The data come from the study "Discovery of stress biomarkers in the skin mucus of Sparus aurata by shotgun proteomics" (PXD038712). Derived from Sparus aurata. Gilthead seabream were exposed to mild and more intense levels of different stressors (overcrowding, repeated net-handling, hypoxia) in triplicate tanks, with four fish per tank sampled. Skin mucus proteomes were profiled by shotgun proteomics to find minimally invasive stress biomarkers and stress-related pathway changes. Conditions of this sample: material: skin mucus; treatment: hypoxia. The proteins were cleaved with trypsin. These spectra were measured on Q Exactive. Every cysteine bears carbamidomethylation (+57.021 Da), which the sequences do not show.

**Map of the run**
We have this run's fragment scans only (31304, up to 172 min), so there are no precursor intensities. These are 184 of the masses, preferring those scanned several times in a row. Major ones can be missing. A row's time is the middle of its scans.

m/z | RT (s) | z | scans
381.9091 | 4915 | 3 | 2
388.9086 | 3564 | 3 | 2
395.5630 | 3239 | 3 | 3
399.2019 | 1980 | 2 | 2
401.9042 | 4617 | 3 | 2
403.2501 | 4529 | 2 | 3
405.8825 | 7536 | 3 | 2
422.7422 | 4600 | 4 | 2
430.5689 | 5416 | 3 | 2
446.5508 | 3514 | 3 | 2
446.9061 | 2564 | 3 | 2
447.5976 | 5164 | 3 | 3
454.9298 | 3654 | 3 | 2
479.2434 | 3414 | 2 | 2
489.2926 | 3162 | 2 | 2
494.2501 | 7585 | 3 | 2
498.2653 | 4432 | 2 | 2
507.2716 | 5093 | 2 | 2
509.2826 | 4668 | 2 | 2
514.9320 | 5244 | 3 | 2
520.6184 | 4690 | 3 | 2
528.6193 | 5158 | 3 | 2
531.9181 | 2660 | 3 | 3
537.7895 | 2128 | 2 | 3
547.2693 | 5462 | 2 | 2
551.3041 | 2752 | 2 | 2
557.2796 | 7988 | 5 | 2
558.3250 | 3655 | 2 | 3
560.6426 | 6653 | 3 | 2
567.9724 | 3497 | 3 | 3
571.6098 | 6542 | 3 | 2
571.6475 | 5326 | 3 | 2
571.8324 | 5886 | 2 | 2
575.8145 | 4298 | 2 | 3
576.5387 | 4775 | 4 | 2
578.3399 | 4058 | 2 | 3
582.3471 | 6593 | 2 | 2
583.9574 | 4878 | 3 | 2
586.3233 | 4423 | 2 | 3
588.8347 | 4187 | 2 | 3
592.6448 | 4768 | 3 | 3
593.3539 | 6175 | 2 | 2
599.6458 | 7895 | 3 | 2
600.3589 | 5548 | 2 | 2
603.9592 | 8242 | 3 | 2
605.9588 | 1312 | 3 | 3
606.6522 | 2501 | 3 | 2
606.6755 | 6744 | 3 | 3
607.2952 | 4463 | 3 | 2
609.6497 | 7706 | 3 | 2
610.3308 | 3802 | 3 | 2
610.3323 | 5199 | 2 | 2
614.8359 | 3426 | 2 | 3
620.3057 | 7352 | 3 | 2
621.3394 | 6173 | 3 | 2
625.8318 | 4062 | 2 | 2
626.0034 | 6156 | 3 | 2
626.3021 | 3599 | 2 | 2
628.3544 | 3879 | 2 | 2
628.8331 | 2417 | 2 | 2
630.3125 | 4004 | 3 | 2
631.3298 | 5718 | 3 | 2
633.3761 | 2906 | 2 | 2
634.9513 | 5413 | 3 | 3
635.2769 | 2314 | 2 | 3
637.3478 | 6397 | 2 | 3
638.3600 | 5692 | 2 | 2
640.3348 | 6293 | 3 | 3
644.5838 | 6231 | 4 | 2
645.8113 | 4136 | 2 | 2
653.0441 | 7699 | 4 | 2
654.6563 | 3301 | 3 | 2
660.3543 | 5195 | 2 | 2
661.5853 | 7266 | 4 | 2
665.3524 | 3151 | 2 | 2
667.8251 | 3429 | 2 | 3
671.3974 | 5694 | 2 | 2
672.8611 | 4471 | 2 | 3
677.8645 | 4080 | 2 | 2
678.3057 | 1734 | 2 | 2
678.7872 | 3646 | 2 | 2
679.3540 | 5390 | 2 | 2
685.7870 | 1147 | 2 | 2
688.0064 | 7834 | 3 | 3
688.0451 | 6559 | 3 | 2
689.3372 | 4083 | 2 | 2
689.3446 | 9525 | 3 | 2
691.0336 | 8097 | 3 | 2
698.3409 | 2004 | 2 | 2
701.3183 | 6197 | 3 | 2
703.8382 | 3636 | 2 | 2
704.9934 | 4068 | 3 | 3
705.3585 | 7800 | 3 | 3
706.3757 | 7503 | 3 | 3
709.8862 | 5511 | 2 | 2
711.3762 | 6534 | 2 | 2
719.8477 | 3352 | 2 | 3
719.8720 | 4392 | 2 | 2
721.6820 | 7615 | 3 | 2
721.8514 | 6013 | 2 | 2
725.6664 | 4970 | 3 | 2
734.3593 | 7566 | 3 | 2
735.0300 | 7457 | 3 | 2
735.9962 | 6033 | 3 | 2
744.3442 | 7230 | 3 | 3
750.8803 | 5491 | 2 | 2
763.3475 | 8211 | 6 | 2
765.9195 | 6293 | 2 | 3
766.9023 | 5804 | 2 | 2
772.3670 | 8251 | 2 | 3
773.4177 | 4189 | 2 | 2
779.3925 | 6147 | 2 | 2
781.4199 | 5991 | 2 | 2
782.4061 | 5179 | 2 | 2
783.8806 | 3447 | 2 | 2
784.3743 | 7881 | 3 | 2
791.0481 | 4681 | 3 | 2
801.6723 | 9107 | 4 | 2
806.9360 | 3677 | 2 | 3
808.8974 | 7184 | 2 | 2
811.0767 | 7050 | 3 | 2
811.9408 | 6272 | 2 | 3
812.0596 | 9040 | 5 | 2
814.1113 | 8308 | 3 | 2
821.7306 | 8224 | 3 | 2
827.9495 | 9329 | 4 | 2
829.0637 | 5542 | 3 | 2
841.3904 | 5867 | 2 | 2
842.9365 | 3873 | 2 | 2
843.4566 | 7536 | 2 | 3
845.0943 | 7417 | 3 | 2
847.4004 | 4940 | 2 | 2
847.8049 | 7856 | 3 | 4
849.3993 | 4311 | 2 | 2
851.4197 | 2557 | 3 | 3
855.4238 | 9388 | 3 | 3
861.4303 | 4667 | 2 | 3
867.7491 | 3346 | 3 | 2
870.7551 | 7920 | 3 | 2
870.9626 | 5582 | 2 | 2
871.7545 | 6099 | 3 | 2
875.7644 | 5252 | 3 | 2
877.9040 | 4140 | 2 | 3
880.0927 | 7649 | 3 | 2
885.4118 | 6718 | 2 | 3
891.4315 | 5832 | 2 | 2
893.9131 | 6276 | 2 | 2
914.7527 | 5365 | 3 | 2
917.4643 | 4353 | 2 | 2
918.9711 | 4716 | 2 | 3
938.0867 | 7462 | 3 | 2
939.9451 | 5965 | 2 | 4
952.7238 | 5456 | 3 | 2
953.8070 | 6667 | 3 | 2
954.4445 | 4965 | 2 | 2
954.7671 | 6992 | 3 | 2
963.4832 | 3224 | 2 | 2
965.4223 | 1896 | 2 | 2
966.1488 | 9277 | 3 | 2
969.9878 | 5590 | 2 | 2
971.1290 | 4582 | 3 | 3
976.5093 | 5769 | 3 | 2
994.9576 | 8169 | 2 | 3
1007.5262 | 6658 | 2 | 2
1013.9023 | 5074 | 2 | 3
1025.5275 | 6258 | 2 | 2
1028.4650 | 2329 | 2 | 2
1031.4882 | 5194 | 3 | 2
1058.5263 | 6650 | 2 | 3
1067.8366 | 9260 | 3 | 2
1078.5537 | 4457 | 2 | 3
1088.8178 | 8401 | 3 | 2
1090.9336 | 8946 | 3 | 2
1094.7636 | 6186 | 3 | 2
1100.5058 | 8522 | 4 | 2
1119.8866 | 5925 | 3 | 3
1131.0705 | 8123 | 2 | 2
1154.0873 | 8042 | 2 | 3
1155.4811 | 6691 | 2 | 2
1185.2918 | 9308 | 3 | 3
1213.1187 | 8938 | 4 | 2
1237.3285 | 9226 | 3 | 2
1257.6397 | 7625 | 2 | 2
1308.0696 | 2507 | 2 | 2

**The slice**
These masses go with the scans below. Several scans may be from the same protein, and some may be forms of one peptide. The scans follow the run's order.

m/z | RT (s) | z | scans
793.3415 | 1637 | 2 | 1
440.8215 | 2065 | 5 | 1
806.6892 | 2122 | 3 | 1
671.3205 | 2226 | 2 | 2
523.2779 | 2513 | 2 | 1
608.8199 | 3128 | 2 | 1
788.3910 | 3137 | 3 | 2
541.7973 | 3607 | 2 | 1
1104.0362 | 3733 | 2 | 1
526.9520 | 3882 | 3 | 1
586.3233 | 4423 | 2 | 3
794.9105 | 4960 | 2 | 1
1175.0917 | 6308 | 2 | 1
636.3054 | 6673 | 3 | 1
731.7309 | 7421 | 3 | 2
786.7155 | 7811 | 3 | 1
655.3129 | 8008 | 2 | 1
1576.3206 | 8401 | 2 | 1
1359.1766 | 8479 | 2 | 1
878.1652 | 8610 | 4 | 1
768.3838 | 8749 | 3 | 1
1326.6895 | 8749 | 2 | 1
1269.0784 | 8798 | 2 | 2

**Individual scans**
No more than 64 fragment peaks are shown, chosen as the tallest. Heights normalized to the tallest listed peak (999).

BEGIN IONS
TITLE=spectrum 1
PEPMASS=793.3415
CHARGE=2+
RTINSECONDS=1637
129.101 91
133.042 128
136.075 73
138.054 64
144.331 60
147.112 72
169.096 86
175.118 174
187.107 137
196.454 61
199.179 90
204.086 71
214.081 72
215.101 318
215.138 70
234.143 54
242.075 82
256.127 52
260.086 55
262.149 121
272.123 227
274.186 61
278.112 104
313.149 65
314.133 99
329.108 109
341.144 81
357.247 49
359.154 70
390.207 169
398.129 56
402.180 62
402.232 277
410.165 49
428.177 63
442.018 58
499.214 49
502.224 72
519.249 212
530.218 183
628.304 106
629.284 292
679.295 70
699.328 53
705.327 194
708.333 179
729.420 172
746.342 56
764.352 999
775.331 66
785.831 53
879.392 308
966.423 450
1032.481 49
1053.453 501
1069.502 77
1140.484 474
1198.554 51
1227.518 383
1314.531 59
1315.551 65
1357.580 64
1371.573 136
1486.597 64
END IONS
Peak annotations:
| m/z | ion |
|---|---|
| 175.118 | y_1 |
| 187.107 | a_2 |
| 215.101 | b_2 |
| 242.075 | int DGS-H2O |
| 260.086 | int DGS |
| 262.149 | y_2 |
| 272.123 | b_3 |
| 341.144 | b_4-H2O |
| 359.154 | b_4 |
| 390.207 | y_3 |
| 428.177 | b_5-H2O |
| 502.224 | y_4-NH3 |
| 519.249 | y_4 |
| 705.327 | y_5 |
| 775.331 | y_6-NH3 |
| 879.392 | y_7 |
| 966.423 | y_8 |
| 1053.453 | y_9 |
| 1140.484 | y_10 |
| 1227.518 | y_11 |
| 1371.573 | y_13 |
| 1486.597 | y_14 |
Plausible peptides:
1) VDGSSSSSSSWEQSR | 0.99
Protein: a variant or close relative of Ig-like domain-containing protein (A0A671TI55)

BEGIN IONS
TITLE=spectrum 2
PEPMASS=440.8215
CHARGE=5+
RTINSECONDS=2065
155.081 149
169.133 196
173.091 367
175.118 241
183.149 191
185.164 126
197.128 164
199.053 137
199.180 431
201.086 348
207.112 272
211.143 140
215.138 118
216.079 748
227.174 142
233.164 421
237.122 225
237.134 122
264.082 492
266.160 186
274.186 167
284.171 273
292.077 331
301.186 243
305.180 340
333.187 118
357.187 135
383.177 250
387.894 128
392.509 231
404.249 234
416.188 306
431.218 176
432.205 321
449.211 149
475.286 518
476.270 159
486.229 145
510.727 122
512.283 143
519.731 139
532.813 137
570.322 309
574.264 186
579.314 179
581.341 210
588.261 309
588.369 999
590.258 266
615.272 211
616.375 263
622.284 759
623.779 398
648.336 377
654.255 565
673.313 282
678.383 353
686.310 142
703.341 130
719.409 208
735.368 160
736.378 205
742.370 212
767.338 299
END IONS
Peak annotations:
| m/z | ion |
|---|---|
| 266.160 | y_2-H2O |
| 284.171 | y_2 |
| 357.187 | b_3 |
| 392.509 | b_10 3+ |
| 416.188 | b_11 3+ |
| 449.211 | b_12 3+ |
| 486.229 | b_4 |
| 510.727 | b_9-H2O 2+ |
| 512.283 | y_4 |
| 519.731 | b_9 2+ |
| 588.261 | b_10 2+ |
| 615.272 | b_5 |
| 623.779 | b_11 2+ |
| 673.313 | b_12 2+ |
| 686.310 | b_6 |
| 742.370 | y_6 |
Plausible peptides:
1) RAEEEAHSQHAVITEEVHK | 0.99
Protein: Desmoplakin b (LOC115591463, A0A671W820)

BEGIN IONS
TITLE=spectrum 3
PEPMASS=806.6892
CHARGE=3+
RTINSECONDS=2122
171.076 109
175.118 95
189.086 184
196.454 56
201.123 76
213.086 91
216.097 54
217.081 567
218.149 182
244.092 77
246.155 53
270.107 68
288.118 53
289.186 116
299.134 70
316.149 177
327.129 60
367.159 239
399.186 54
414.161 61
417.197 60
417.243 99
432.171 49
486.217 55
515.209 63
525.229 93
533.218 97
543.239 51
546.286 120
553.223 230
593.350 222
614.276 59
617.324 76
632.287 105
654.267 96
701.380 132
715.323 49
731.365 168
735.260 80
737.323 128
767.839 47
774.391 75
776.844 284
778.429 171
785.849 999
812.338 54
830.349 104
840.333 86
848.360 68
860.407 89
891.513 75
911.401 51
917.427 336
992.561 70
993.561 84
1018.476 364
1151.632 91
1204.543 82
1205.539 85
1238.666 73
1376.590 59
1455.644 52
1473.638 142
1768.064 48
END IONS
Peak annotations:
| m/z | ion |
|---|---|
| 189.086 | a_2 |
| 201.123 | y_2-NH3 |
| 213.086 | int DP |
| 216.097 | int SGA |
| 217.081 | b_2 |
| 218.149 | y_2 |
| 270.107 | int PGD |
| 288.118 | int ATD |
| 289.186 | y_3 |
| 316.149 | b_3 |
| 327.129 | int PGDG |
| 367.159 | int DPPG |
| 399.186 | b_4-H2O |
| 417.197 | b_4 |
| 417.243 | y_4 |
| 486.217 | b_5-H2O |
| 543.239 | b_6-H2O |
| 546.286 | y_5 |
| 553.223 | int PPGDGE |
| 614.276 | b_7-H2O |
| 617.324 | y_6 |
| 632.287 | b_7 |
| 715.323 | b_8-H2O |
| 731.365 | y_7 |
| 737.323 | y_15 2+ |
| 776.844 | y_16-H2O 2+ |
| 785.849 | y_16 2+ |
| 830.349 | b_9-H2O |
| 848.360 | b_9 |
| 860.407 | y_8 |
| 917.427 | y_9 |
| 1018.476 | y_10 |
| 1204.543 | y_12 |
| 1205.539 | y_12 M+1 |
| 1376.590 | y_14 |
| 1473.638 | y_15 |
Plausible peptides:
1) SEVTSGATDPPGDGETGENAEQAAK | 0.99
Protein: Sorting nexin-1 (SNX1, A0A671VPE9)
Further peaks fit a co-eluting peptide: AGDESGTTLGQPHLAR, 2+, precursor 805.40. Ions: y_1 175.118, b_3 244.092, y_2 246.155, y_5 593.350, y_7 778.429, y_8 891.513, y_9 992.561

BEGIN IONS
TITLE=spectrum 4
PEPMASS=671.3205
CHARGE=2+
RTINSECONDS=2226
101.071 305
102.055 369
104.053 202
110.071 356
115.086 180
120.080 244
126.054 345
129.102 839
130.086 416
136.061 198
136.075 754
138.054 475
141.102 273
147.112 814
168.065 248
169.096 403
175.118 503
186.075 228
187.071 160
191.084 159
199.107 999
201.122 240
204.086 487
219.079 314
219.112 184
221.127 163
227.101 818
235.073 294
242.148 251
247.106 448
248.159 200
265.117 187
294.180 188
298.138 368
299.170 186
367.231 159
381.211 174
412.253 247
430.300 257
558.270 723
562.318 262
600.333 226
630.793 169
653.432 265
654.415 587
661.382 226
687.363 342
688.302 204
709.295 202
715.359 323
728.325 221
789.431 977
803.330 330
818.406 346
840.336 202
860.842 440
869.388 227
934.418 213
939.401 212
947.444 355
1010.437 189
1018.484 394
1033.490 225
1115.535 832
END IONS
Peak annotations:
| m/z | ion |
|---|---|
| 102.055 | imm(E) |
| 104.053 | imm(M) |
| 129.102 | y_1-H2O |
| 130.086 | y_1-NH3 |
| 147.112 | y_1 |
| 199.107 | a_2 |
| 201.122 | y_2-NH3 |
| 227.101 | b_2 |
| 298.138 | int EPA |
| 558.270 | y_11 2+ |
| 600.333 | y_6 |
| 687.363 | y_7 |
| 818.406 | y_8 |
| 947.444 | y_9 |
| 1018.484 | y_10 |
| 1115.535 | y_11 |
Plausible peptides:
1) PEPAEMSGPEVAK | 0.99
Protein: Poly(A) binding protein interacting protein 2B (PAIP2B, A0A671TXR7)

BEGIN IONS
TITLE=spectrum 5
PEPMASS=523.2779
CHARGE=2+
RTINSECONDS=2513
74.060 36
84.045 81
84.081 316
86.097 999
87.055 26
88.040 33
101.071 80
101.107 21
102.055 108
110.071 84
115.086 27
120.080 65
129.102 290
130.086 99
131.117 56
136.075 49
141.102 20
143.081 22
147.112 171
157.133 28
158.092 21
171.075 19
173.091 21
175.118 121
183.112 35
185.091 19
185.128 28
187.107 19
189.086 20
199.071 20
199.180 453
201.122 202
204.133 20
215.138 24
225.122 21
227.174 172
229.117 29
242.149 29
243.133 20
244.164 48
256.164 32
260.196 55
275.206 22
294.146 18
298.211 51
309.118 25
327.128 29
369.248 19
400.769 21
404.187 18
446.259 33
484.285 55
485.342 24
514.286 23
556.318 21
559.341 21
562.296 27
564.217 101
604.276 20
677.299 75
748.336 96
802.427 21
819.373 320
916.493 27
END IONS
Peak annotations:
| m/z | ion |
|---|---|
| 86.097 | imm(L/I) |
| 87.055 | imm(N) |
| 88.040 | imm(D) |
| 115.086 | int AA-CO |
| 143.081 | int AA |
| 157.133 | int IA-CO |
| 158.092 | y_1-NH3 |
| 175.118 | y_1 |
| 185.128 | int IA |
| 199.180 | a_2 |
| 227.174 | b_2 |
| 256.164 | int IAA |
| 298.211 | b_3 |
| 369.248 | b_4 |
| 404.187 | y_3 |
| 564.217 | y_4 |
| 677.299 | y_5 |
| 748.336 | y_6 |
| 819.373 | y_7 |
Plausible peptides:
1) LIAAICNDR | 0.99
Protein: dihydrofolate reductase (zgc:153031, A0A671TSE5)

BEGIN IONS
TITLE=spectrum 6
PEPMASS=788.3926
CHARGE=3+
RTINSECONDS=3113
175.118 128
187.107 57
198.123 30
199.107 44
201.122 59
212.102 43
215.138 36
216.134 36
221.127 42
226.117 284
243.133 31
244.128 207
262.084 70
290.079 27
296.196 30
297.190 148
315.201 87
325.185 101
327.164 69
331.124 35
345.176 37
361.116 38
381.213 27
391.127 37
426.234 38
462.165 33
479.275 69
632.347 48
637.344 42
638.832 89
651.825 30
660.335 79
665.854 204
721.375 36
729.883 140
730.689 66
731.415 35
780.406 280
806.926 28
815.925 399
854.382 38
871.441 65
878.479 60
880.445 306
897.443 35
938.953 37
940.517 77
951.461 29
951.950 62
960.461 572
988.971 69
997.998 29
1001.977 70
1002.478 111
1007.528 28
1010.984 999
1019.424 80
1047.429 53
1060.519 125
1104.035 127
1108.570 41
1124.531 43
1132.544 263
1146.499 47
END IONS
Peak annotations:
| m/z | ion |
|---|---|
| 175.118 | y_1 |
| 187.107 | int SV |
| 199.107 | int TP |
| 201.122 | int VT |
| 215.138 | int TL |
| 216.134 | a_3 |
| 226.117 | b_3-H2O |
| 244.128 | b_3 |
| 262.084 | int TC |
| 290.079 | int CE |
| 325.185 | b_4-H2O |
| 327.164 | int QTP |
| 345.176 | int GSVT |
| 361.116 | int CEA |
| 381.213 | y_6 2+ |
| 391.127 | int TCE |
| 426.234 | b_5-H2O |
| 462.165 | int TCEA |
| 479.275 | y_8 2+ |
| 637.344 | y_11 2+ |
| 665.854 | y_12 2+ |
| 721.375 | y_13-NH3 2+ |
| 729.883 | y_13 2+ |
| 780.406 | y_14 2+ |
| 806.926 | y_15-H2O 2+ |
| 815.925 | y_15 2+ |
| 871.441 | y_16-H2O 2+ |
| 880.445 | y_16 2+ |
| 940.517 | y_8-NH3 |
| 951.461 | y_17-H2O 2+ |
| 951.950 | y_17-NH3 2+ |
| 960.461 | y_17 2+ |
| 1001.977 | y_18-H2O 2+ |
| 1002.478 | y_18-NH3 2+ |
| 1010.984 | y_18 2+ |
| 1060.519 | y_19 2+ |
| 1104.035 | y_20 2+ |
| 1132.544 | y_21 2+ |
Plausible peptides:
1) VGSVTCEATQGSQTPVSETLRR | 0.99
Protein: Ig-like domain-containing protein (A0A671TI55)

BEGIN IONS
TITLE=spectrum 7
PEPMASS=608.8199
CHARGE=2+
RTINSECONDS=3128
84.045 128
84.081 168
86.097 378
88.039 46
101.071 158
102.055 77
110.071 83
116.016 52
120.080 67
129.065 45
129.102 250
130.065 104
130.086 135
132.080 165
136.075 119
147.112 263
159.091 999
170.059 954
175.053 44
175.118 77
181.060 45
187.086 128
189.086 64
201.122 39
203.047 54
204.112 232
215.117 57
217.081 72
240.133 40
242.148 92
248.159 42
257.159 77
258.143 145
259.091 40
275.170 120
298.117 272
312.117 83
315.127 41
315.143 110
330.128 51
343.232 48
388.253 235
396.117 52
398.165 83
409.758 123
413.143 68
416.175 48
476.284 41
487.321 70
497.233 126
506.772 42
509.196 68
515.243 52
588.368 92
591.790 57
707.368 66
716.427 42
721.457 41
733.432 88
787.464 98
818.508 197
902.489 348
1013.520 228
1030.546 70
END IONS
Peak annotations:
| m/z | ion |
|---|---|
| 84.045 | imm(Q-NH3) |
| 84.081 | imm(K-NH3) |
| 86.097 | imm(L/I) |
| 88.039 | imm(D) |
| 101.071 | imm(Q) |
| 129.102 | y_1-H2O |
| 130.086 | y_1-NH3 |
| 147.112 | y_1 |
| 159.091 | imm(W) |
| 201.122 | int TV |
| 242.148 | int LQ |
| 257.159 | y_2-H2O |
| 258.143 | y_2-NH3 |
| 275.170 | y_2 |
| 298.117 | b_2-NH3 |
| 315.127 | int QDA |
| 315.143 | b_2 |
| 388.253 | y_3 |
| 413.143 | b_3-NH3 |
| 416.175 | int DAQT |
| 487.321 | y_4 |
| 506.772 | y_9-H2O 2+ |
| 588.368 | y_5 |
| 716.427 | y_6 |
| 787.464 | y_7 |
| 902.489 | y_8 |
| 1013.520 | y_9-NH3 |
| 1030.546 | y_9 |
Plausible peptides:
1) WQDAQTVLQK | 0.99
Protein: Sorting nexin-1 (SNX1, A0A671VPE9)

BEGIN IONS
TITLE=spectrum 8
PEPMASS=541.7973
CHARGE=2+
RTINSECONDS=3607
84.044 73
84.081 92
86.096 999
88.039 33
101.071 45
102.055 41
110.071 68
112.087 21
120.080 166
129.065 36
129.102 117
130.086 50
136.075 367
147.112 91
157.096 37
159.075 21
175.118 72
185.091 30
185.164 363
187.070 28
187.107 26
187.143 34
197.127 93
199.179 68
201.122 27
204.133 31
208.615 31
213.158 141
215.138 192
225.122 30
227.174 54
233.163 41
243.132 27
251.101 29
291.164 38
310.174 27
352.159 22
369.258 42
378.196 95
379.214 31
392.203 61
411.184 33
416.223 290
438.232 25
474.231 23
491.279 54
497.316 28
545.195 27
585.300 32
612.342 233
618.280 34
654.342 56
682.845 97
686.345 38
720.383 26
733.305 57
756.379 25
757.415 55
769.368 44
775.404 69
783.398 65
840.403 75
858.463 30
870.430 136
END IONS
Peak annotations:
| m/z | ion |
|---|---|
| 84.044 | imm(Q-NH3) |
| 84.081 | imm(K-NH3) |
| 86.096 | imm(L/I) |
| 101.071 | imm(Q) |
| 120.080 | imm(F) |
| 129.102 | y_1-H2O |
| 130.086 | y_1-NH3 |
| 136.075 | imm(Y) |
| 147.112 | y_1 |
| 157.096 | int SP-CO |
| 185.091 | int SP |
| 185.164 | a_2 |
| 187.107 | int VS |
| 213.158 | b_2 |
| 310.174 | y_2 |
| 392.203 | y_6 2+ |
| 438.232 | y_3 |
| 474.231 | int PTFQ |
| 585.300 | y_4 |
| 686.345 | y_5 |
| 783.398 | y_6 |
| 870.430 | y_7 |
Plausible peptides:
1) IVSPTFQYK | 0.99
Protein: Caspase 7, apoptosis-related cysteine peptidase (CASP7, A0A671X276)

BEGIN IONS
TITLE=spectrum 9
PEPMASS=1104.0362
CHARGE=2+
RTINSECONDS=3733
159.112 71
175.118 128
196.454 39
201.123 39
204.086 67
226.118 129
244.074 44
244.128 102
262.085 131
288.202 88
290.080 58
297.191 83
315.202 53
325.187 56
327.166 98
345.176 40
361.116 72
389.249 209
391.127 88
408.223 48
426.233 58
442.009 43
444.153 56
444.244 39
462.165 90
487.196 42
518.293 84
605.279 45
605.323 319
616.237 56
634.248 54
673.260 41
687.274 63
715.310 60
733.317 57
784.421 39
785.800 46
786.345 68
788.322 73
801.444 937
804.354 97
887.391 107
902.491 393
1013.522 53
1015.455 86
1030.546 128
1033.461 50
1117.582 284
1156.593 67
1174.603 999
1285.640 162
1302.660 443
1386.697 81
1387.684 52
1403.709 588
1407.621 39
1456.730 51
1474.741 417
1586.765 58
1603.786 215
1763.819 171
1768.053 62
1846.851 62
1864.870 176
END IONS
Peak annotations:
| m/z | ion |
|---|---|
| 175.118 | y_1 |
| 201.123 | int VT |
| 226.118 | b_3-H2O |
| 244.074 | int TC-H2O |
| 244.128 | b_3 |
| 262.085 | int TC |
| 288.202 | y_2 |
| 290.080 | int CE |
| 325.187 | b_4-H2O |
| 327.166 | int QTP |
| 345.176 | int GSVT |
| 361.116 | int CEA |
| 389.249 | y_3 |
| 391.127 | int TCE |
| 426.233 | b_5-H2O |
| 444.244 | b_5 |
| 462.165 | int TCEA |
| 518.293 | y_4 |
| 605.323 | y_5 |
| 715.310 | b_7-H2O |
| 733.317 | b_7 |
| 784.421 | y_7-NH3 |
| 786.345 | b_8-H2O |
| 801.444 | y_7 |
| 804.354 | b_8 |
| 887.391 | b_9-H2O |
| 902.491 | y_8 |
| 1013.522 | y_9-NH3 |
| 1015.455 | b_10-H2O |
| 1030.546 | y_9 |
| 1033.461 | b_10 |
| 1117.582 | y_10 |
| 1156.593 | y_11-H2O |
| 1174.603 | y_11 |
| 1285.640 | y_12-NH3 |
| 1302.660 | y_12 |
| 1403.709 | y_13 |
| 1456.730 | y_14-H2O |
| 1474.741 | y_14 |
| 1586.765 | y_15-NH3 |
| 1603.786 | y_15 |
| 1763.819 | y_16 |
| 1846.851 | y_17-H2O |
| 1864.870 | y_17 |
Plausible peptides:
1) VGSVTCEATQGSQTPVSETLR | 0.99
Protein: Ig-like domain-containing protein (A0A671TI55)

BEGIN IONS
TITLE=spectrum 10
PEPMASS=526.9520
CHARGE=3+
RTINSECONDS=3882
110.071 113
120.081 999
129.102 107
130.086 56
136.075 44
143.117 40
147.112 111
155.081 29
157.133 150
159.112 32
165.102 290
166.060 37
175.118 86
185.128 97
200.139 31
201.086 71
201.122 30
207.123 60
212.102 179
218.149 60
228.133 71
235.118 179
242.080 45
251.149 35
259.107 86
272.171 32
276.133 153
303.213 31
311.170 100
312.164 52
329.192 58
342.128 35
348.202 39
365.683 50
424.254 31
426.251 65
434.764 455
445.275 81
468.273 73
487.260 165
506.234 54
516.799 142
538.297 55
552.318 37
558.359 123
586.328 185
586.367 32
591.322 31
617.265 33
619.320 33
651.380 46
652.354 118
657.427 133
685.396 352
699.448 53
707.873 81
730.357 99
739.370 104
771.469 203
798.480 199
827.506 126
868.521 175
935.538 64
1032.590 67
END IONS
Peak annotations:
| m/z | ion |
|---|---|
| 110.071 | imm(H) |
| 120.081 | imm(F) |
| 155.081 | int PG |
| 165.102 | y_3 2+ |
| 175.118 | y_1 |
| 201.086 | int AE |
| 207.123 | int PH-CO |
| 235.118 | int PH |
| 251.149 | int HI |
| 259.107 | b_2-NH3 |
| 276.133 | b_2 |
| 312.164 | y_3-NH3 |
| 329.192 | y_3 |
| 348.202 | int PHI |
| 468.273 | y_9 2+ |
| 487.260 | y_5 |
| 516.799 | y_10 2+ |
| 552.318 | y_11 2+ |
| 586.328 | y_6 |
| 652.354 | y_13 2+ |
| 685.396 | y_7 |
| 707.873 | y_14-NH3 2+ |
| 798.480 | y_8 |
| 935.538 | y_9 |
| 1032.590 | y_10 |
Plausible peptides:
1) FQAEAPHIVVGTPGR | 0.99
Protein: a variant or close relative of RNA helicase (LOC115589498, A0A671XKQ0)

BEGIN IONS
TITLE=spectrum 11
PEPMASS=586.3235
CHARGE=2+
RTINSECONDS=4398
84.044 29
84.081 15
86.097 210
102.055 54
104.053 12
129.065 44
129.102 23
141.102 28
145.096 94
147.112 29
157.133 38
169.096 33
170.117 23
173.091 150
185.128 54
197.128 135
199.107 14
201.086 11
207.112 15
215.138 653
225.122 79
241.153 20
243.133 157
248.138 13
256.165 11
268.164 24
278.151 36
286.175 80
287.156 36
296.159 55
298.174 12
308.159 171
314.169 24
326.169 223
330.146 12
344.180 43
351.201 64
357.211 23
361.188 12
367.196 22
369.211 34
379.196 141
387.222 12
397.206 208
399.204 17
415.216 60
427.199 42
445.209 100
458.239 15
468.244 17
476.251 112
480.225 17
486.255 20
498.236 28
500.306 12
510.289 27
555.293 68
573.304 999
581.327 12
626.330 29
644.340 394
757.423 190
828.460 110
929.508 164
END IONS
Peak annotations:
| m/z | ion |
|---|---|
| 84.044 | imm(E-H2O) |
| 84.081 | imm(K-NH3) |
| 86.097 | imm(L/I) |
| 102.055 | a_1 |
| 104.053 | imm(M) |
| 129.102 | y_1-H2O |
| 141.102 | int AP-CO |
| 145.096 | int TA-CO |
| 147.112 | y_1 |
| 157.133 | int AL-CO |
| 169.096 | int AP |
| 173.091 | int TA |
| 185.128 | int AL |
| 199.107 | int PT |
| 215.138 | a_2 |
| 225.122 | b_2-H2O |
| 243.133 | b_2 |
| 256.165 | int ALA |
| 268.164 | int ITA-H2O |
| 278.151 | y_2 |
| 286.175 | int ITA |
| 287.156 | y_5 2+ |
| 296.159 | int PPT |
| 326.169 | b_3-H2O |
| 330.146 | int PTM |
| 344.180 | b_3 |
| 357.211 | int TALA |
| 361.188 | y_3-H2O |
| 367.196 | int APPT |
| 379.196 | y_3 |
| 387.222 | a_4 |
| 397.206 | b_4-H2O |
| 415.216 | b_4 |
| 427.199 | int PPTM |
| 458.239 | y_4-H2O |
| 476.251 | y_4 |
| 510.289 | b_5-H2O |
| 555.293 | y_5-H2O |
| 573.304 | y_5 |
| 581.327 | b_6-H2O |
| 626.330 | y_6-H2O |
| 644.340 | y_6 |
| 757.423 | y_7 |
| 828.460 | y_8 |
| 929.508 | y_9 |
Plausible peptides:
1) EITALAPPTMK | 0.99
Protein: Actin, non-muscle 6.2 (LOC115581364, A0A671UDE5)

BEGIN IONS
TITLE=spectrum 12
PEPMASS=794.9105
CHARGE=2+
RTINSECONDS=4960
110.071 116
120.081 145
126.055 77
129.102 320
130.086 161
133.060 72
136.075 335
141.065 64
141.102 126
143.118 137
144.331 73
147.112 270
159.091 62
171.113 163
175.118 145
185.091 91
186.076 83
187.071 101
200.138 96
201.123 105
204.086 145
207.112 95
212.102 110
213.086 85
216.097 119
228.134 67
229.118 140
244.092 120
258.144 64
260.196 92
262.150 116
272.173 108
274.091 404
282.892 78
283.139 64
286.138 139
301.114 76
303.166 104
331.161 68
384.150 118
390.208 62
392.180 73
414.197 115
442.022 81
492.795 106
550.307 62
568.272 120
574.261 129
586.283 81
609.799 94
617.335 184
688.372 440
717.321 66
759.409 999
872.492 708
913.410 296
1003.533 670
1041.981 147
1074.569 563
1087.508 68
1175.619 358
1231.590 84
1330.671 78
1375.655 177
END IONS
Peak annotations:
| m/z | ion |
|---|---|
| 143.118 | a_2 |
| 171.113 | b_2 |
| 175.118 | y_1 |
| 200.138 | int NL-CO |
| 216.097 | int QS |
| 228.134 | int NL |
| 244.092 | int DQ |
| 258.144 | a_3 |
| 262.150 | y_2 |
| 286.138 | b_3 |
| 301.114 | int GDQ |
| 390.208 | y_3 |
| 414.197 | b_4 |
| 568.272 | b_6-H2O |
| 586.283 | b_6 |
| 617.335 | y_5 |
| 688.372 | y_6 |
| 717.321 | b_7 |
| 759.409 | y_7 |
| 872.492 | y_8 |
| 1003.533 | y_9 |
| 1074.569 | y_10 |
| 1175.619 | y_11 |
Plausible peptides:
1) LGDQTAMIAANLQSR | 0.99
Protein: Neutral sphingomyelinase activation associated factor (NSMAF, A0A671UKN2)

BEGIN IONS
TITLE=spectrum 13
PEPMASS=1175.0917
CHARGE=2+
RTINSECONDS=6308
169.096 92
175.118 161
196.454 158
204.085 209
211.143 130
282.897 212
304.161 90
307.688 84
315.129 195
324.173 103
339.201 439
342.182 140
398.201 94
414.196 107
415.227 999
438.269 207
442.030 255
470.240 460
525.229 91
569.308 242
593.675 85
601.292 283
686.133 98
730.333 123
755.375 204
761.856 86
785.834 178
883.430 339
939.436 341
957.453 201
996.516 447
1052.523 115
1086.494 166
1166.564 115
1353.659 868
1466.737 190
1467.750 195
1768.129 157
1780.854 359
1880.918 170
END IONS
Peak annotations:
| m/z | ion |
|---|---|
| 169.096 | int PA |
| 211.143 | int PI |
| 315.129 | int GEQ |
| 324.173 | b_3-H2O |
| 339.201 | int PIQ |
| 342.182 | b_3 |
| 398.201 | y_4-NH3 |
| 414.196 | int QVGE |
| 415.227 | y_4 |
| 438.269 | int PIQV |
| 470.240 | b_4 |
| 569.308 | b_5 |
| 601.292 | y_6 |
| 730.333 | y_7 |
| 755.375 | b_7 |
| 883.430 | b_8 |
| 939.436 | y_9-H2O |
| 957.453 | y_9 |
| 996.516 | b_9 |
| 1052.523 | y_20-NH3 2+ |
| 1086.494 | y_10 |
| 1166.564 | p-NH3 2+ |
| 1353.659 | y_13 |
| 1466.737 | y_14 |
| 1467.750 | y_14 M+1 |
| 1780.854 | y_17 |
Plausible peptides:
1) MPIQVGEQLPAVEVQEGEPGNK | 0.99
Protein: Peroxiredoxin-5 (PRDX5, G0T336)

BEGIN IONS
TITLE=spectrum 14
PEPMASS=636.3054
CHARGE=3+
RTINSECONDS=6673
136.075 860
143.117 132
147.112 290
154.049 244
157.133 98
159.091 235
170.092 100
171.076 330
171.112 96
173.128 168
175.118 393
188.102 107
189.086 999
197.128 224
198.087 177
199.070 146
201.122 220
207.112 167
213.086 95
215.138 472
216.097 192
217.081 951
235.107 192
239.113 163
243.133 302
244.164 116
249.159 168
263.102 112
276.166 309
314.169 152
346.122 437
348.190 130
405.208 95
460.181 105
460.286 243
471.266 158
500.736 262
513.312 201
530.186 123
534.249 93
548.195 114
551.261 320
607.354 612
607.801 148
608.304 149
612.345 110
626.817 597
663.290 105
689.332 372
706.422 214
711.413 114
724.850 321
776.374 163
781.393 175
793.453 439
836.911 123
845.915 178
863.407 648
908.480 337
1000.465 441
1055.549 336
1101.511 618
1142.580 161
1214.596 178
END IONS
Peak annotations:
| m/z | ion |
|---|---|
| 136.075 | imm(Y) |
| 173.128 | int SL-CO |
| 175.118 | y_1 |
| 189.086 | a_2 |
| 197.128 | int IT-H2O |
| 199.070 | b_2-H2O |
| 201.122 | int SL |
| 207.112 | int AY-CO |
| 215.138 | int IT |
| 217.081 | b_2 |
| 235.107 | int AY |
| 239.113 | int TH |
| 243.133 | int EL |
| 276.166 | y_2 |
| 314.169 | int ELA |
| 346.122 | b_3 |
| 348.190 | int LAY |
| 405.208 | y_3 |
| 500.736 | y_8 2+ |
| 534.249 | y_4 |
| 551.261 | y_9 2+ |
| 607.801 | y_10 2+ |
| 608.304 | y_10 2+ M+1 |
| 663.290 | y_5 |
| 689.332 | y_11 2+ |
| 724.850 | y_12 2+ |
| 776.374 | y_6 |
| 781.393 | y_13 2+ |
| 836.911 | y_14-H2O 2+ |
| 845.915 | y_14 2+ |
| 863.407 | y_7 |
| 1000.465 | y_8 |
| 1101.511 | y_9 |
| 1214.596 | y_10 |
Plausible peptides:
1) SEELAYITHSLEEETR | 0.99
Protein: Desmoplakin b (LOC115591463, A0A671W820)

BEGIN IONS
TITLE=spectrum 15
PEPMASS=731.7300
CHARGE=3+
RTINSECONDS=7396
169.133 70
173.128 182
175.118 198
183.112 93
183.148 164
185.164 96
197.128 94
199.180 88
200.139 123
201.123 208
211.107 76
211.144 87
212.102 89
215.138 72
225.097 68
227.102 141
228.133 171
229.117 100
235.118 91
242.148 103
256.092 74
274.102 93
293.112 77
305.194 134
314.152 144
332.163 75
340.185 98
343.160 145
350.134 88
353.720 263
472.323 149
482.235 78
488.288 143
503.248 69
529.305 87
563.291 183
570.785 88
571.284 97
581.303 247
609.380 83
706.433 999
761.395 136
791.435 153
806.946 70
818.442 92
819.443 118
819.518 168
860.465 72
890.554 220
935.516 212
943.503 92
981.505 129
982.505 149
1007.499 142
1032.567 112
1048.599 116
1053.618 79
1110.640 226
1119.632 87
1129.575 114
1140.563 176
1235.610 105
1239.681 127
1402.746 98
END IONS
Peak annotations:
| m/z | ion |
|---|---|
| 169.133 | int VP-CO |
| 173.128 | int TV-CO |
| 175.118 | y_1 |
| 183.112 | int TV-H2O |
| 183.148 | int PI-CO |
| 197.128 | int VP |
| 201.123 | int TV |
| 211.144 | int PI |
| 225.097 | int SH |
| 235.118 | int PH |
| 293.112 | int YE |
| 305.194 | y_5 2+ |
| 350.134 | int YEG |
| 353.720 | y_6 2+ |
| 472.323 | y_4 |
| 482.235 | b_5 |
| 503.248 | int PIYE |
| 563.291 | b_6-H2O |
| 570.785 | b_11 2+ |
| 571.284 | b_11 2+ M+1 |
| 581.303 | b_6 |
| 609.380 | y_5 |
| 706.433 | y_6 |
| 791.435 | b_8 |
| 806.946 | y_14 2+ |
| 819.518 | y_7 |
| 890.554 | y_8 |
| 1053.618 | y_9 |
| 1110.640 | y_10 |
| 1140.563 | b_11 |
| 1239.681 | y_11 |
| 1402.746 | y_12 |
Plausible peptides:
1) GVSHTVPIYEGYALPHAILR | 0.99
Protein: Actin, non-muscle 6.2 (LOC115581364, A0A671UDE5)

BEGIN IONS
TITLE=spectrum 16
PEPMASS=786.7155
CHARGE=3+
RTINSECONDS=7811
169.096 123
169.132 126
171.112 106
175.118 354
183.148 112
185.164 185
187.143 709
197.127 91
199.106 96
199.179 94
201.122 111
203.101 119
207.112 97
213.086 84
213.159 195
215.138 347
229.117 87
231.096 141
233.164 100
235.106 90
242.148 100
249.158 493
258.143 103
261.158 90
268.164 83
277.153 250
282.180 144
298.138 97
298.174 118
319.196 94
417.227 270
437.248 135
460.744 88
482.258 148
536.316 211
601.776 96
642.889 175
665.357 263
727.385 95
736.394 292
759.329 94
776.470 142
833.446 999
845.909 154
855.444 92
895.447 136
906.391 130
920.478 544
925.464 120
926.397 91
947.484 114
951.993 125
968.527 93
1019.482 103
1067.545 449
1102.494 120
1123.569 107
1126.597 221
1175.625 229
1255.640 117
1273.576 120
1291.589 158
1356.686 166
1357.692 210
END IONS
Peak annotations:
| m/z | ion |
|---|---|
| 169.096 | int PA |
| 175.118 | y_1 |
| 201.122 | int EV-CO |
| 207.112 | int FS-CO |
| 229.117 | int EV |
| 233.164 | int FL-CO |
| 235.106 | int FS |
| 249.158 | a_2 |
| 261.158 | int FL |
| 277.153 | b_2 |
| 298.138 | int PAE |
| 417.227 | y_7 2+ |
| 437.248 | y_3 |
| 460.744 | y_8 2+ |
| 536.316 | y_4 |
| 601.776 | b_10-H2O 2+ |
| 665.357 | y_5 |
| 736.394 | y_6 |
| 759.329 | b_6 |
| 833.446 | y_7 |
| 906.391 | b_7 |
| 920.478 | y_8 |
| 1019.482 | b_8 |
| 1067.545 | y_9 |
| 1273.576 | b_11-H2O |
| 1291.589 | b_11 |
Plausible peptides:
1) YIEESHFLNSAFSPAEVYVR | 0.99
Protein: Acid phosphatase 6, lysophosphatidic (ACP6, A0A671W8M9)

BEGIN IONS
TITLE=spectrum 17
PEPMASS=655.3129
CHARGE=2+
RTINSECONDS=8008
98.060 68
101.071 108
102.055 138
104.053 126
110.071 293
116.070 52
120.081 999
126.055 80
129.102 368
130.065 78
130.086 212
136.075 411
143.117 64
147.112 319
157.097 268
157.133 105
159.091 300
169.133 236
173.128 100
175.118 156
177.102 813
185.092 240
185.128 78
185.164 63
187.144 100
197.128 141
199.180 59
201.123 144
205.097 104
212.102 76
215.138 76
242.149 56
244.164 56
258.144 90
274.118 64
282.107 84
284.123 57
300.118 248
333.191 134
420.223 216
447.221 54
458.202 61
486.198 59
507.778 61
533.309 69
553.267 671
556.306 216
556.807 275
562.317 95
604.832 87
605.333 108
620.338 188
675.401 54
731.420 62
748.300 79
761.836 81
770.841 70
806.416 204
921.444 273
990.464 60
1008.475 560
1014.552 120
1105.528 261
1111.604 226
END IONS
Peak annotations:
| m/z | ion |
|---|---|
| 120.081 | imm(F) |
| 129.102 | y_1-H2O |
| 130.086 | y_1-NH3 |
| 147.112 | y_1 |
| 157.097 | int PS-CO |
| 159.091 | imm(W) |
| 173.128 | int SL-CO |
| 177.102 | a_2 |
| 185.092 | int PS |
| 201.123 | int SL |
| 205.097 | b_2 |
| 274.118 | int WS |
| 282.107 | int PSD-H2O |
| 300.118 | int PSD |
| 333.191 | y_2 |
| 420.223 | y_3 |
| 486.198 | b_5-H2O |
| 533.309 | y_4 |
| 553.267 | y_9 2+ |
| 620.338 | y_5 |
| 806.416 | y_6 |
| 921.444 | y_7 |
| 990.464 | y_8-H2O |
| 1008.475 | y_8 |
| 1105.528 | y_9 |
Plausible peptides:
1) GFPSDWSLSWK | 0.99
Protein: Ig-like domain-containing protein (A0A671TI55)

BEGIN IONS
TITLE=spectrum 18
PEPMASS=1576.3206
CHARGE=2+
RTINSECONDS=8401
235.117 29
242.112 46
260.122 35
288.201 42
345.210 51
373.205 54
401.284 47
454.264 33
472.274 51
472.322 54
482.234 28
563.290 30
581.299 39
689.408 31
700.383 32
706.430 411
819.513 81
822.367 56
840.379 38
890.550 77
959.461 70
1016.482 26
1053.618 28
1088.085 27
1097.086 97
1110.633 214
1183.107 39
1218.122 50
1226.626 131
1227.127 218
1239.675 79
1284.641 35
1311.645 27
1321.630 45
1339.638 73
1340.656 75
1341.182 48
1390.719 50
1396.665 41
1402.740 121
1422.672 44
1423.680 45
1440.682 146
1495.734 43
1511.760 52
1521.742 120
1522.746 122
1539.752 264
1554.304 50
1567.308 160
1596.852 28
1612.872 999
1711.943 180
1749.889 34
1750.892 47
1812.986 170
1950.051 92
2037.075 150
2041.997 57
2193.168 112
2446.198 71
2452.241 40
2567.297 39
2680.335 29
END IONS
Relative to scan 15, this peptide measures about 958.46 Da heavier. The peaks in common include that scan's y_4, y_6, y_7, y_8, y_9, y_10, y_11 and y_12. Moved by the same mass: that scan's b_5 to 1440.682 (b_15 here), b_6 to 1539.752 (b_16 here), b_8 to 1749.889 (b_18 here).
Peak annotations:
| m/z | ion |
|---|---|
| 235.117 | int PH |
| 242.112 | b_3-H2O |
| 260.122 | b_3 |
| 288.201 | y_2 |
| 345.210 | a_4 |
| 373.205 | b_4 |
| 401.284 | y_3 |
| 454.264 | b_5-H2O |
| 472.274 | b_5 |
| 472.322 | y_4 |
| 689.408 | y_6-NH3 |
| 700.383 | b_7 |
| 706.430 | y_6 |
| 819.513 | y_7 |
| 890.550 | y_8 |
| 959.461 | b_10 |
| 1016.482 | b_11 |
| 1053.618 | y_9 |
| 1088.085 | y_20-H2O 2+ |
| 1097.086 | y_20 2+ |
| 1110.633 | y_10 |
| 1183.107 | y_22 2+ |
| 1218.122 | y_23-NH3 2+ |
| 1226.626 | y_23 2+ |
| 1227.127 | y_23 2+ M+1 |
| 1239.675 | y_11 |
| 1311.645 | a_14 |
| 1321.630 | b_14-H2O |
| 1339.638 | b_14 |
| 1340.656 | b_26 2+ |
| 1402.740 | y_12 |
| 1422.672 | b_15-H2O |
| 1423.680 | b_15-H2O M+1 |
| 1440.682 | b_15 |
| 1511.760 | a_16 |
| 1521.742 | b_16-H2O |
| 1522.746 | b_16-H2O M+1 |
| 1539.752 | b_16 |
| 1567.308 | p-H2O 2+ |
| 1612.872 | y_14 |
| 1711.943 | y_15 |
| 1749.889 | b_18 |
| 1750.892 | b_18 M+1 |
| 1812.986 | y_16 |
| 1950.051 | y_17 |
| 2037.075 | y_18 |
| 2041.997 | b_20 |
| 2193.168 | y_20 |
| 2446.198 | b_24 |
| 2452.241 | y_23 |
Plausible peptides:
1) TTGIVLDSGDGVSHTVPIYEGYALPHAILR | 0.99
Protein: Actin, non-muscle 6.2 (LOC115581364, A0A671UDE5)

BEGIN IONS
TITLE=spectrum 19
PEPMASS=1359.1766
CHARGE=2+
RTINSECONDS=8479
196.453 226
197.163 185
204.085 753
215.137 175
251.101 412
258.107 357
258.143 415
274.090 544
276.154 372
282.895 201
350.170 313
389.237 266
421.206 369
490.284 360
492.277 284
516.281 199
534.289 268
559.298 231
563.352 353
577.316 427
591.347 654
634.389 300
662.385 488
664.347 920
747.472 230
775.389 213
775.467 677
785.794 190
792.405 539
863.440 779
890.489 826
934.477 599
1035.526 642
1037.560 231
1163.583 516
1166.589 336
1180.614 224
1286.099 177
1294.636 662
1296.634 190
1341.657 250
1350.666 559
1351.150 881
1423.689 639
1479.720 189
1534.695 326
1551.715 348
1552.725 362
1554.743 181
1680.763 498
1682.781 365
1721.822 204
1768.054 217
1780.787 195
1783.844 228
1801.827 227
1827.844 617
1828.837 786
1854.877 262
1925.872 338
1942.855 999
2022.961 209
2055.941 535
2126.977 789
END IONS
Peak annotations:
| m/z | ion |
|---|---|
| 215.137 | int TL |
| 251.101 | int SY |
| 258.107 | int EQ |
| 258.143 | y_2-H2O |
| 276.154 | y_2 |
| 350.170 | int SYV |
| 389.237 | y_3 |
| 421.206 | int SYVA |
| 490.284 | y_4 |
| 492.277 | b_4 |
| 563.352 | a_5 |
| 577.316 | y_5 |
| 591.347 | b_5 |
| 634.389 | a_6 |
| 662.385 | b_6 |
| 664.347 | y_6 |
| 747.472 | a_7 |
| 775.467 | b_7 |
| 792.405 | y_7 |
| 863.440 | y_8 |
| 890.489 | b_8 |
| 934.477 | y_9 |
| 1035.526 | y_10 |
| 1037.560 | b_9 |
| 1163.583 | y_11 |
| 1286.099 | b_23 2+ |
| 1423.689 | b_12 |
| 1534.695 | y_14-NH3 |
| 1551.715 | y_14 |
| 1552.725 | y_14 M+1 |
| 1554.743 | b_13 |
| 1680.763 | y_15 |
| 1783.844 | b_15 |
| 1827.844 | y_16 |
| 1828.837 | y_16 M+1 |
| 1854.877 | b_16 |
| 1942.855 | y_17 |
| 2055.941 | y_18 |
| 2126.977 | y_19 |
Plausible peptides:
1) KLSYVALDFEQEMQTAAQSSTLEK | 0.99
Protein: Actin, non-muscle 6.2 (LOC115581364, A0A671UDE5)

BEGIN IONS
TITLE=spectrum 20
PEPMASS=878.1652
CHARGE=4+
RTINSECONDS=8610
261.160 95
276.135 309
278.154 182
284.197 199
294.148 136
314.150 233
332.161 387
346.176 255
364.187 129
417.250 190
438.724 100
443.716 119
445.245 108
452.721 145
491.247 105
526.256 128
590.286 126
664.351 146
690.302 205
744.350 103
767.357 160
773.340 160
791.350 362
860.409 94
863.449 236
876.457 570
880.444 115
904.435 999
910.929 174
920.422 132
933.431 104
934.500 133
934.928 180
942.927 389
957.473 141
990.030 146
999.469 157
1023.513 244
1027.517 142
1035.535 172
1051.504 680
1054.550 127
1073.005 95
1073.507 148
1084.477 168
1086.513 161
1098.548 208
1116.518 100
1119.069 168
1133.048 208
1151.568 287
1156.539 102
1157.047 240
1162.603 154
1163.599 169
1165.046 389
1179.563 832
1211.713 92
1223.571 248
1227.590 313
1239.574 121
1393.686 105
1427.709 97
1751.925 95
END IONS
Peak annotations:
| m/z | ion |
|---|---|
| 278.154 | y_2 |
| 690.302 | b_5 |
| 773.340 | b_6-H2O |
| 791.350 | b_6 |
| 910.929 | y_17-CH4SO 2+ |
| 942.927 | y_17 2+ |
| 957.473 | y_8 |
| 999.469 | y_18 2+ |
| 1073.005 | y_19 2+ |
| 1073.507 | y_19 2+ M+1 |
| 1086.513 | y_9 |
| 1116.518 | y_20 2+ |
| 1223.571 | y_10 |
| 1393.686 | y_12 |
Plausible peptides:
1) FRCPETVFQP(+15.99)SFIGM(+15.99)ESAGIHETTYNSIMK | 0.90
Protein: a variant or close relative of Actin, non-muscle 6.2 (LOC115581364, A0A671UDE5)

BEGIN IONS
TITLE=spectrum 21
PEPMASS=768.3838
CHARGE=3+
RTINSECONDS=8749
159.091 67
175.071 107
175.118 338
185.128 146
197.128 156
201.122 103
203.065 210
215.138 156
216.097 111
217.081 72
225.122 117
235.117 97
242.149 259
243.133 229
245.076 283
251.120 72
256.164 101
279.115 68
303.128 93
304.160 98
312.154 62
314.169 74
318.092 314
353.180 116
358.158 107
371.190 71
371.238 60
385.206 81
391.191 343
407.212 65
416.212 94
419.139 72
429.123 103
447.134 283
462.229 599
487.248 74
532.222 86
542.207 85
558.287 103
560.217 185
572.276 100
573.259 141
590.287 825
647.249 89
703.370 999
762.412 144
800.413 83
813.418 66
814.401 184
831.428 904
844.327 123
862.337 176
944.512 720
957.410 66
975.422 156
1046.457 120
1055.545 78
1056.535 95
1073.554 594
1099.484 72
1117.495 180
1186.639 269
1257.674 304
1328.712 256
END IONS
Peak annotations:
| m/z | ion |
|---|---|
| 175.071 | a_2 |
| 175.118 | y_1 |
| 185.128 | int IA |
| 201.122 | int LS |
| 203.065 | b_2 |
| 215.138 | int EL-CO |
| 216.097 | int SQ |
| 217.081 | int SE |
| 225.122 | int EL-H2O |
| 242.149 | int QI |
| 243.133 | int EL |
| 245.076 | int DE |
| 256.164 | int IAA |
| 303.128 | int SSQ |
| 304.160 | y_2 |
| 314.169 | int ALE |
| 318.092 | b_3 |
| 353.180 | int ELQ-H2O |
| 358.158 | int DEL |
| 371.190 | int ELQ |
| 385.206 | int AALE |
| 391.191 | y_3 |
| 407.212 | y_7-H2O 2+ |
| 416.212 | int LSSQ |
| 419.139 | a_4 |
| 429.123 | b_4-H2O |
| 447.134 | b_4 |
| 462.229 | y_4 |
| 532.222 | a_5 |
| 542.207 | b_5-H2O |
| 560.217 | b_5 |
| 572.276 | y_5-H2O |
| 573.259 | y_5-NH3 |
| 590.287 | y_5 |
| 647.249 | b_6 |
| 703.370 | y_6 |
| 813.418 | y_7-H2O |
| 814.401 | y_7-NH3 |
| 831.428 | y_7 |
| 844.327 | b_8-H2O |
| 862.337 | b_8 |
| 944.512 | y_8 |
| 957.410 | b_9-H2O |
| 975.422 | b_9 |
| 1046.457 | b_10 |
| 1055.545 | y_9-H2O |
| 1056.535 | y_9-NH3 |
| 1073.554 | y_9 |
| 1099.484 | b_11-H2O |
| 1117.495 | b_11 |
| 1186.639 | y_10 |
| 1257.674 | y_11 |
| 1328.712 | y_12 |
Plausible peptides:
1) SDDELSSQIAALELQLQASER | 0.99
Protein: Desmoplakin b (LOC115591463, A0A671W820)

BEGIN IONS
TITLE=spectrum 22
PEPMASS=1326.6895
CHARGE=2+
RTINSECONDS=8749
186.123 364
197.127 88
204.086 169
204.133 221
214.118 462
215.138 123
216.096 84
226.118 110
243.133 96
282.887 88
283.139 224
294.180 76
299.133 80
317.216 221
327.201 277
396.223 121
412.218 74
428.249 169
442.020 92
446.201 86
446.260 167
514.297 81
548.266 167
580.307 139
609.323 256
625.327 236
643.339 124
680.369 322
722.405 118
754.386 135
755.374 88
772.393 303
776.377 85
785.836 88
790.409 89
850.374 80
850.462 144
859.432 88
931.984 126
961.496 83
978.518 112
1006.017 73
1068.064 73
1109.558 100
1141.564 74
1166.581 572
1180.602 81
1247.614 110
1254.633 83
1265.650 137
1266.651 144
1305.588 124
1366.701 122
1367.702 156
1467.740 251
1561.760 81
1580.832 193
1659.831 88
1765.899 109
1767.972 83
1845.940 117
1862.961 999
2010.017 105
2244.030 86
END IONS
Peak annotations:
| m/z | ion |
|---|---|
| 186.123 | a_2 |
| 197.127 | int LT-H2O |
| 204.133 | y_2 |
| 214.118 | b_2 |
| 215.138 | int LT |
| 216.096 | int TGG |
| 243.133 | int EL |
| 283.139 | int PGQ |
| 317.216 | y_3 |
| 327.201 | b_3 |
| 396.223 | int PGQL |
| 428.249 | b_4 |
| 446.260 | y_4 |
| 609.323 | y_5 |
| 625.327 | b_7-H2O |
| 643.339 | b_7 |
| 722.405 | y_6 |
| 772.393 | b_8-H2O |
| 790.409 | b_8 |
| 850.462 | y_7 |
| 931.984 | y_17 2+ |
| 961.496 | y_8-NH3 |
| 978.518 | y_8 |
| 1109.558 | y_9 |
| 1166.581 | y_10 |
| 1265.650 | y_11 |
| 1266.651 | y_11 M+1 |
| 1366.701 | y_12 |
| 1367.702 | y_12 M+1 |
| 1467.740 | y_13 |
| 1580.832 | y_14 |
| 1765.899 | y_16 |
| 1845.940 | y_17-NH3 |
| 1862.961 | y_17 |
| 2010.017 | y_18 |
Plausible peptides:
1) NVLTGGTFPGQLTTVGMQQLYELGK | 0.99
Protein: Acid phosphatase 6, lysophosphatidic (ACP6, A0A671W8M9)

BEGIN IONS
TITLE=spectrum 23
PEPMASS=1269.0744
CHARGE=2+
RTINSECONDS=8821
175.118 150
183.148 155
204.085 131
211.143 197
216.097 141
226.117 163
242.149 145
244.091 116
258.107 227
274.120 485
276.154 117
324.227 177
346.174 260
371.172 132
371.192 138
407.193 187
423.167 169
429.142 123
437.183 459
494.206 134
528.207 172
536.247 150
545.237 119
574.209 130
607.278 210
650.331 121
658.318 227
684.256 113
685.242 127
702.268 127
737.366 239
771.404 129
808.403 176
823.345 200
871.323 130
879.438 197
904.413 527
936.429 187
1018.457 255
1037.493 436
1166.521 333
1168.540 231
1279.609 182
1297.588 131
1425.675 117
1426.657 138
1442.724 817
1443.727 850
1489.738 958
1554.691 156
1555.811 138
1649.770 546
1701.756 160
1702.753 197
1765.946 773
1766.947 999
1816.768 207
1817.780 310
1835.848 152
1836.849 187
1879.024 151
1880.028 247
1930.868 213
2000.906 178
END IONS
Peak annotations:
| m/z | ion |
|---|---|
| 274.120 | b_2 |
| 276.154 | y_2 |
| 423.167 | int CYV |
| 437.183 | b_3 |
| 494.206 | int CYVA |
| 536.247 | b_4 |
| 650.331 | y_6 |
| 737.366 | y_7 |
| 808.403 | y_8 |
| 879.438 | y_9 |
| 1168.540 | y_12 |
| 1297.588 | y_13 |
| 1554.691 | y_15 |
| 1701.756 | y_16 |
| 1702.753 | y_16 M+1 |
| 1816.768 | y_17 |
| 1817.780 | y_17 M+1 |
| 2000.906 | y_19 |
Plausible peptides:
1) LCYVALDFEQEMGTAASSSSLEK selected as M+1 | 0.85
Protein: a variant or close relative of Actin, non-muscle 6.2 (LOC115581364, A0A671UDE5)

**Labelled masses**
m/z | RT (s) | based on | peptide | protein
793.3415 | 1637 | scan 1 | VDGSSSSSSSWEQSR | a variant or close relative of Ig-like domain-containing protein (A0A671TI55)
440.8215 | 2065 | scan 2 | RAEEEAHSQHAVITEEVHK | Desmoplakin b (A0A671W820)
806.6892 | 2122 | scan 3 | SEVTSGATDPPGDGETGENAEQAAK | SNX1
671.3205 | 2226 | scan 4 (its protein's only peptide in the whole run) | PEPAEMSGPEVAK | PAIP2B (rests on one peptide)
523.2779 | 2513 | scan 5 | LIAAICNDR | dihydrofolate reductase (A0A671TSE5)
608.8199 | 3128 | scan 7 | WQDAQTVLQK | SNX1
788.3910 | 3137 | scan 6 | VGSVTCEATQGSQTPVSETLRR | Ig-like domain-containing protein (A0A671TI55)
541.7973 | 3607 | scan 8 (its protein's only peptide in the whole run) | IVSPTFQYK | CASP7 (rests on one peptide)
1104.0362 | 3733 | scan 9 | VGSVTCEATQGSQTPVSETLR | Ig-like domain-containing protein (A0A671TI55)
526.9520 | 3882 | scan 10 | FQAEAPHIVVGTPGR | a variant or close relative of RNA helicase (A0A671XKQ0)
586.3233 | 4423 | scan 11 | EITALAPPTMK | Actin, non-muscle 6.2 (A0A671UDE5)
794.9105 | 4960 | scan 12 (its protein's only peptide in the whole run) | LGDQTAMIAANLQSR | NSMAF (rests on one peptide)
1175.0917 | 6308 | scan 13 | MPIQVGEQLPAVEVQEGEPGNK | PRDX5
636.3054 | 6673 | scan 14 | SEELAYITHSLEEETR | Desmoplakin b (A0A671W820)
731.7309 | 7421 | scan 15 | GVSHTVPIYEGYALPHAILR | Actin, non-muscle 6.2 (A0A671UDE5)
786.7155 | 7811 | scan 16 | YIEESHFLNSAFSPAEVYVR | ACP6
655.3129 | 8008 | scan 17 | GFPSDWSLSWK | Ig-like domain-containing protein (A0A671TI55)
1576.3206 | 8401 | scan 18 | TTGIVLDSGDGVSHTVPIYEGYALPHAILR | Actin, non-muscle 6.2 (A0A671UDE5)
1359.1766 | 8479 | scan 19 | KLSYVALDFEQEMQTAAQSSTLEK | Actin, non-muscle 6.2 (A0A671UDE5)
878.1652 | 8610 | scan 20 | FRCPETVFQP(+15.99)SFIGM(+15.99)ESAGIHETTYNSIMK | a variant or close relative of Actin, non-muscle 6.2 (A0A671UDE5)
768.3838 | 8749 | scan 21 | SDDELSSQIAALELQLQASER | Desmoplakin b (A0A671W820)
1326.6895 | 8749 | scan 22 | NVLTGGTFPGQLTTVGMQQLYELGK | ACP6
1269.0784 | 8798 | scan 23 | LCYVALDFEQEMGTAASSSSLEK selected as M+1 | a variant or close relative of Actin, non-muscle 6.2 (A0A671UDE5)

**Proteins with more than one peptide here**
- Scans 1, 6, 9 and 17: 4 peptides of Ig-like domain-containing protein (A0A671TI55) or of its close relatives.
- Scans 2, 14 and 21: 3 peptides of Desmoplakin b (LOC115591463, A0A671W820). These scans cover residues 1111-1129, 1166-1181 and 1427-1447 of its 2365 residues.
- Scans 3 and 7: 2 peptides of Sorting nexin-1 (SNX1, A0A671VPE9). These scans cover residues 178-202 and 709-718 of its 811 residues.
- Scans 11, 15, 18, 19, 20 and 23: 6 peptides of Actin, non-muscle 6.2 (LOC115581364, A0A671UDE5) or of its close relatives.
- Scans 16 and 22: 2 peptides of Acid phosphatase 6, lysophosphatidic (ACP6, A0A671W8M9). These scans cover residues 113-137 and 143-162 of its 424 residues.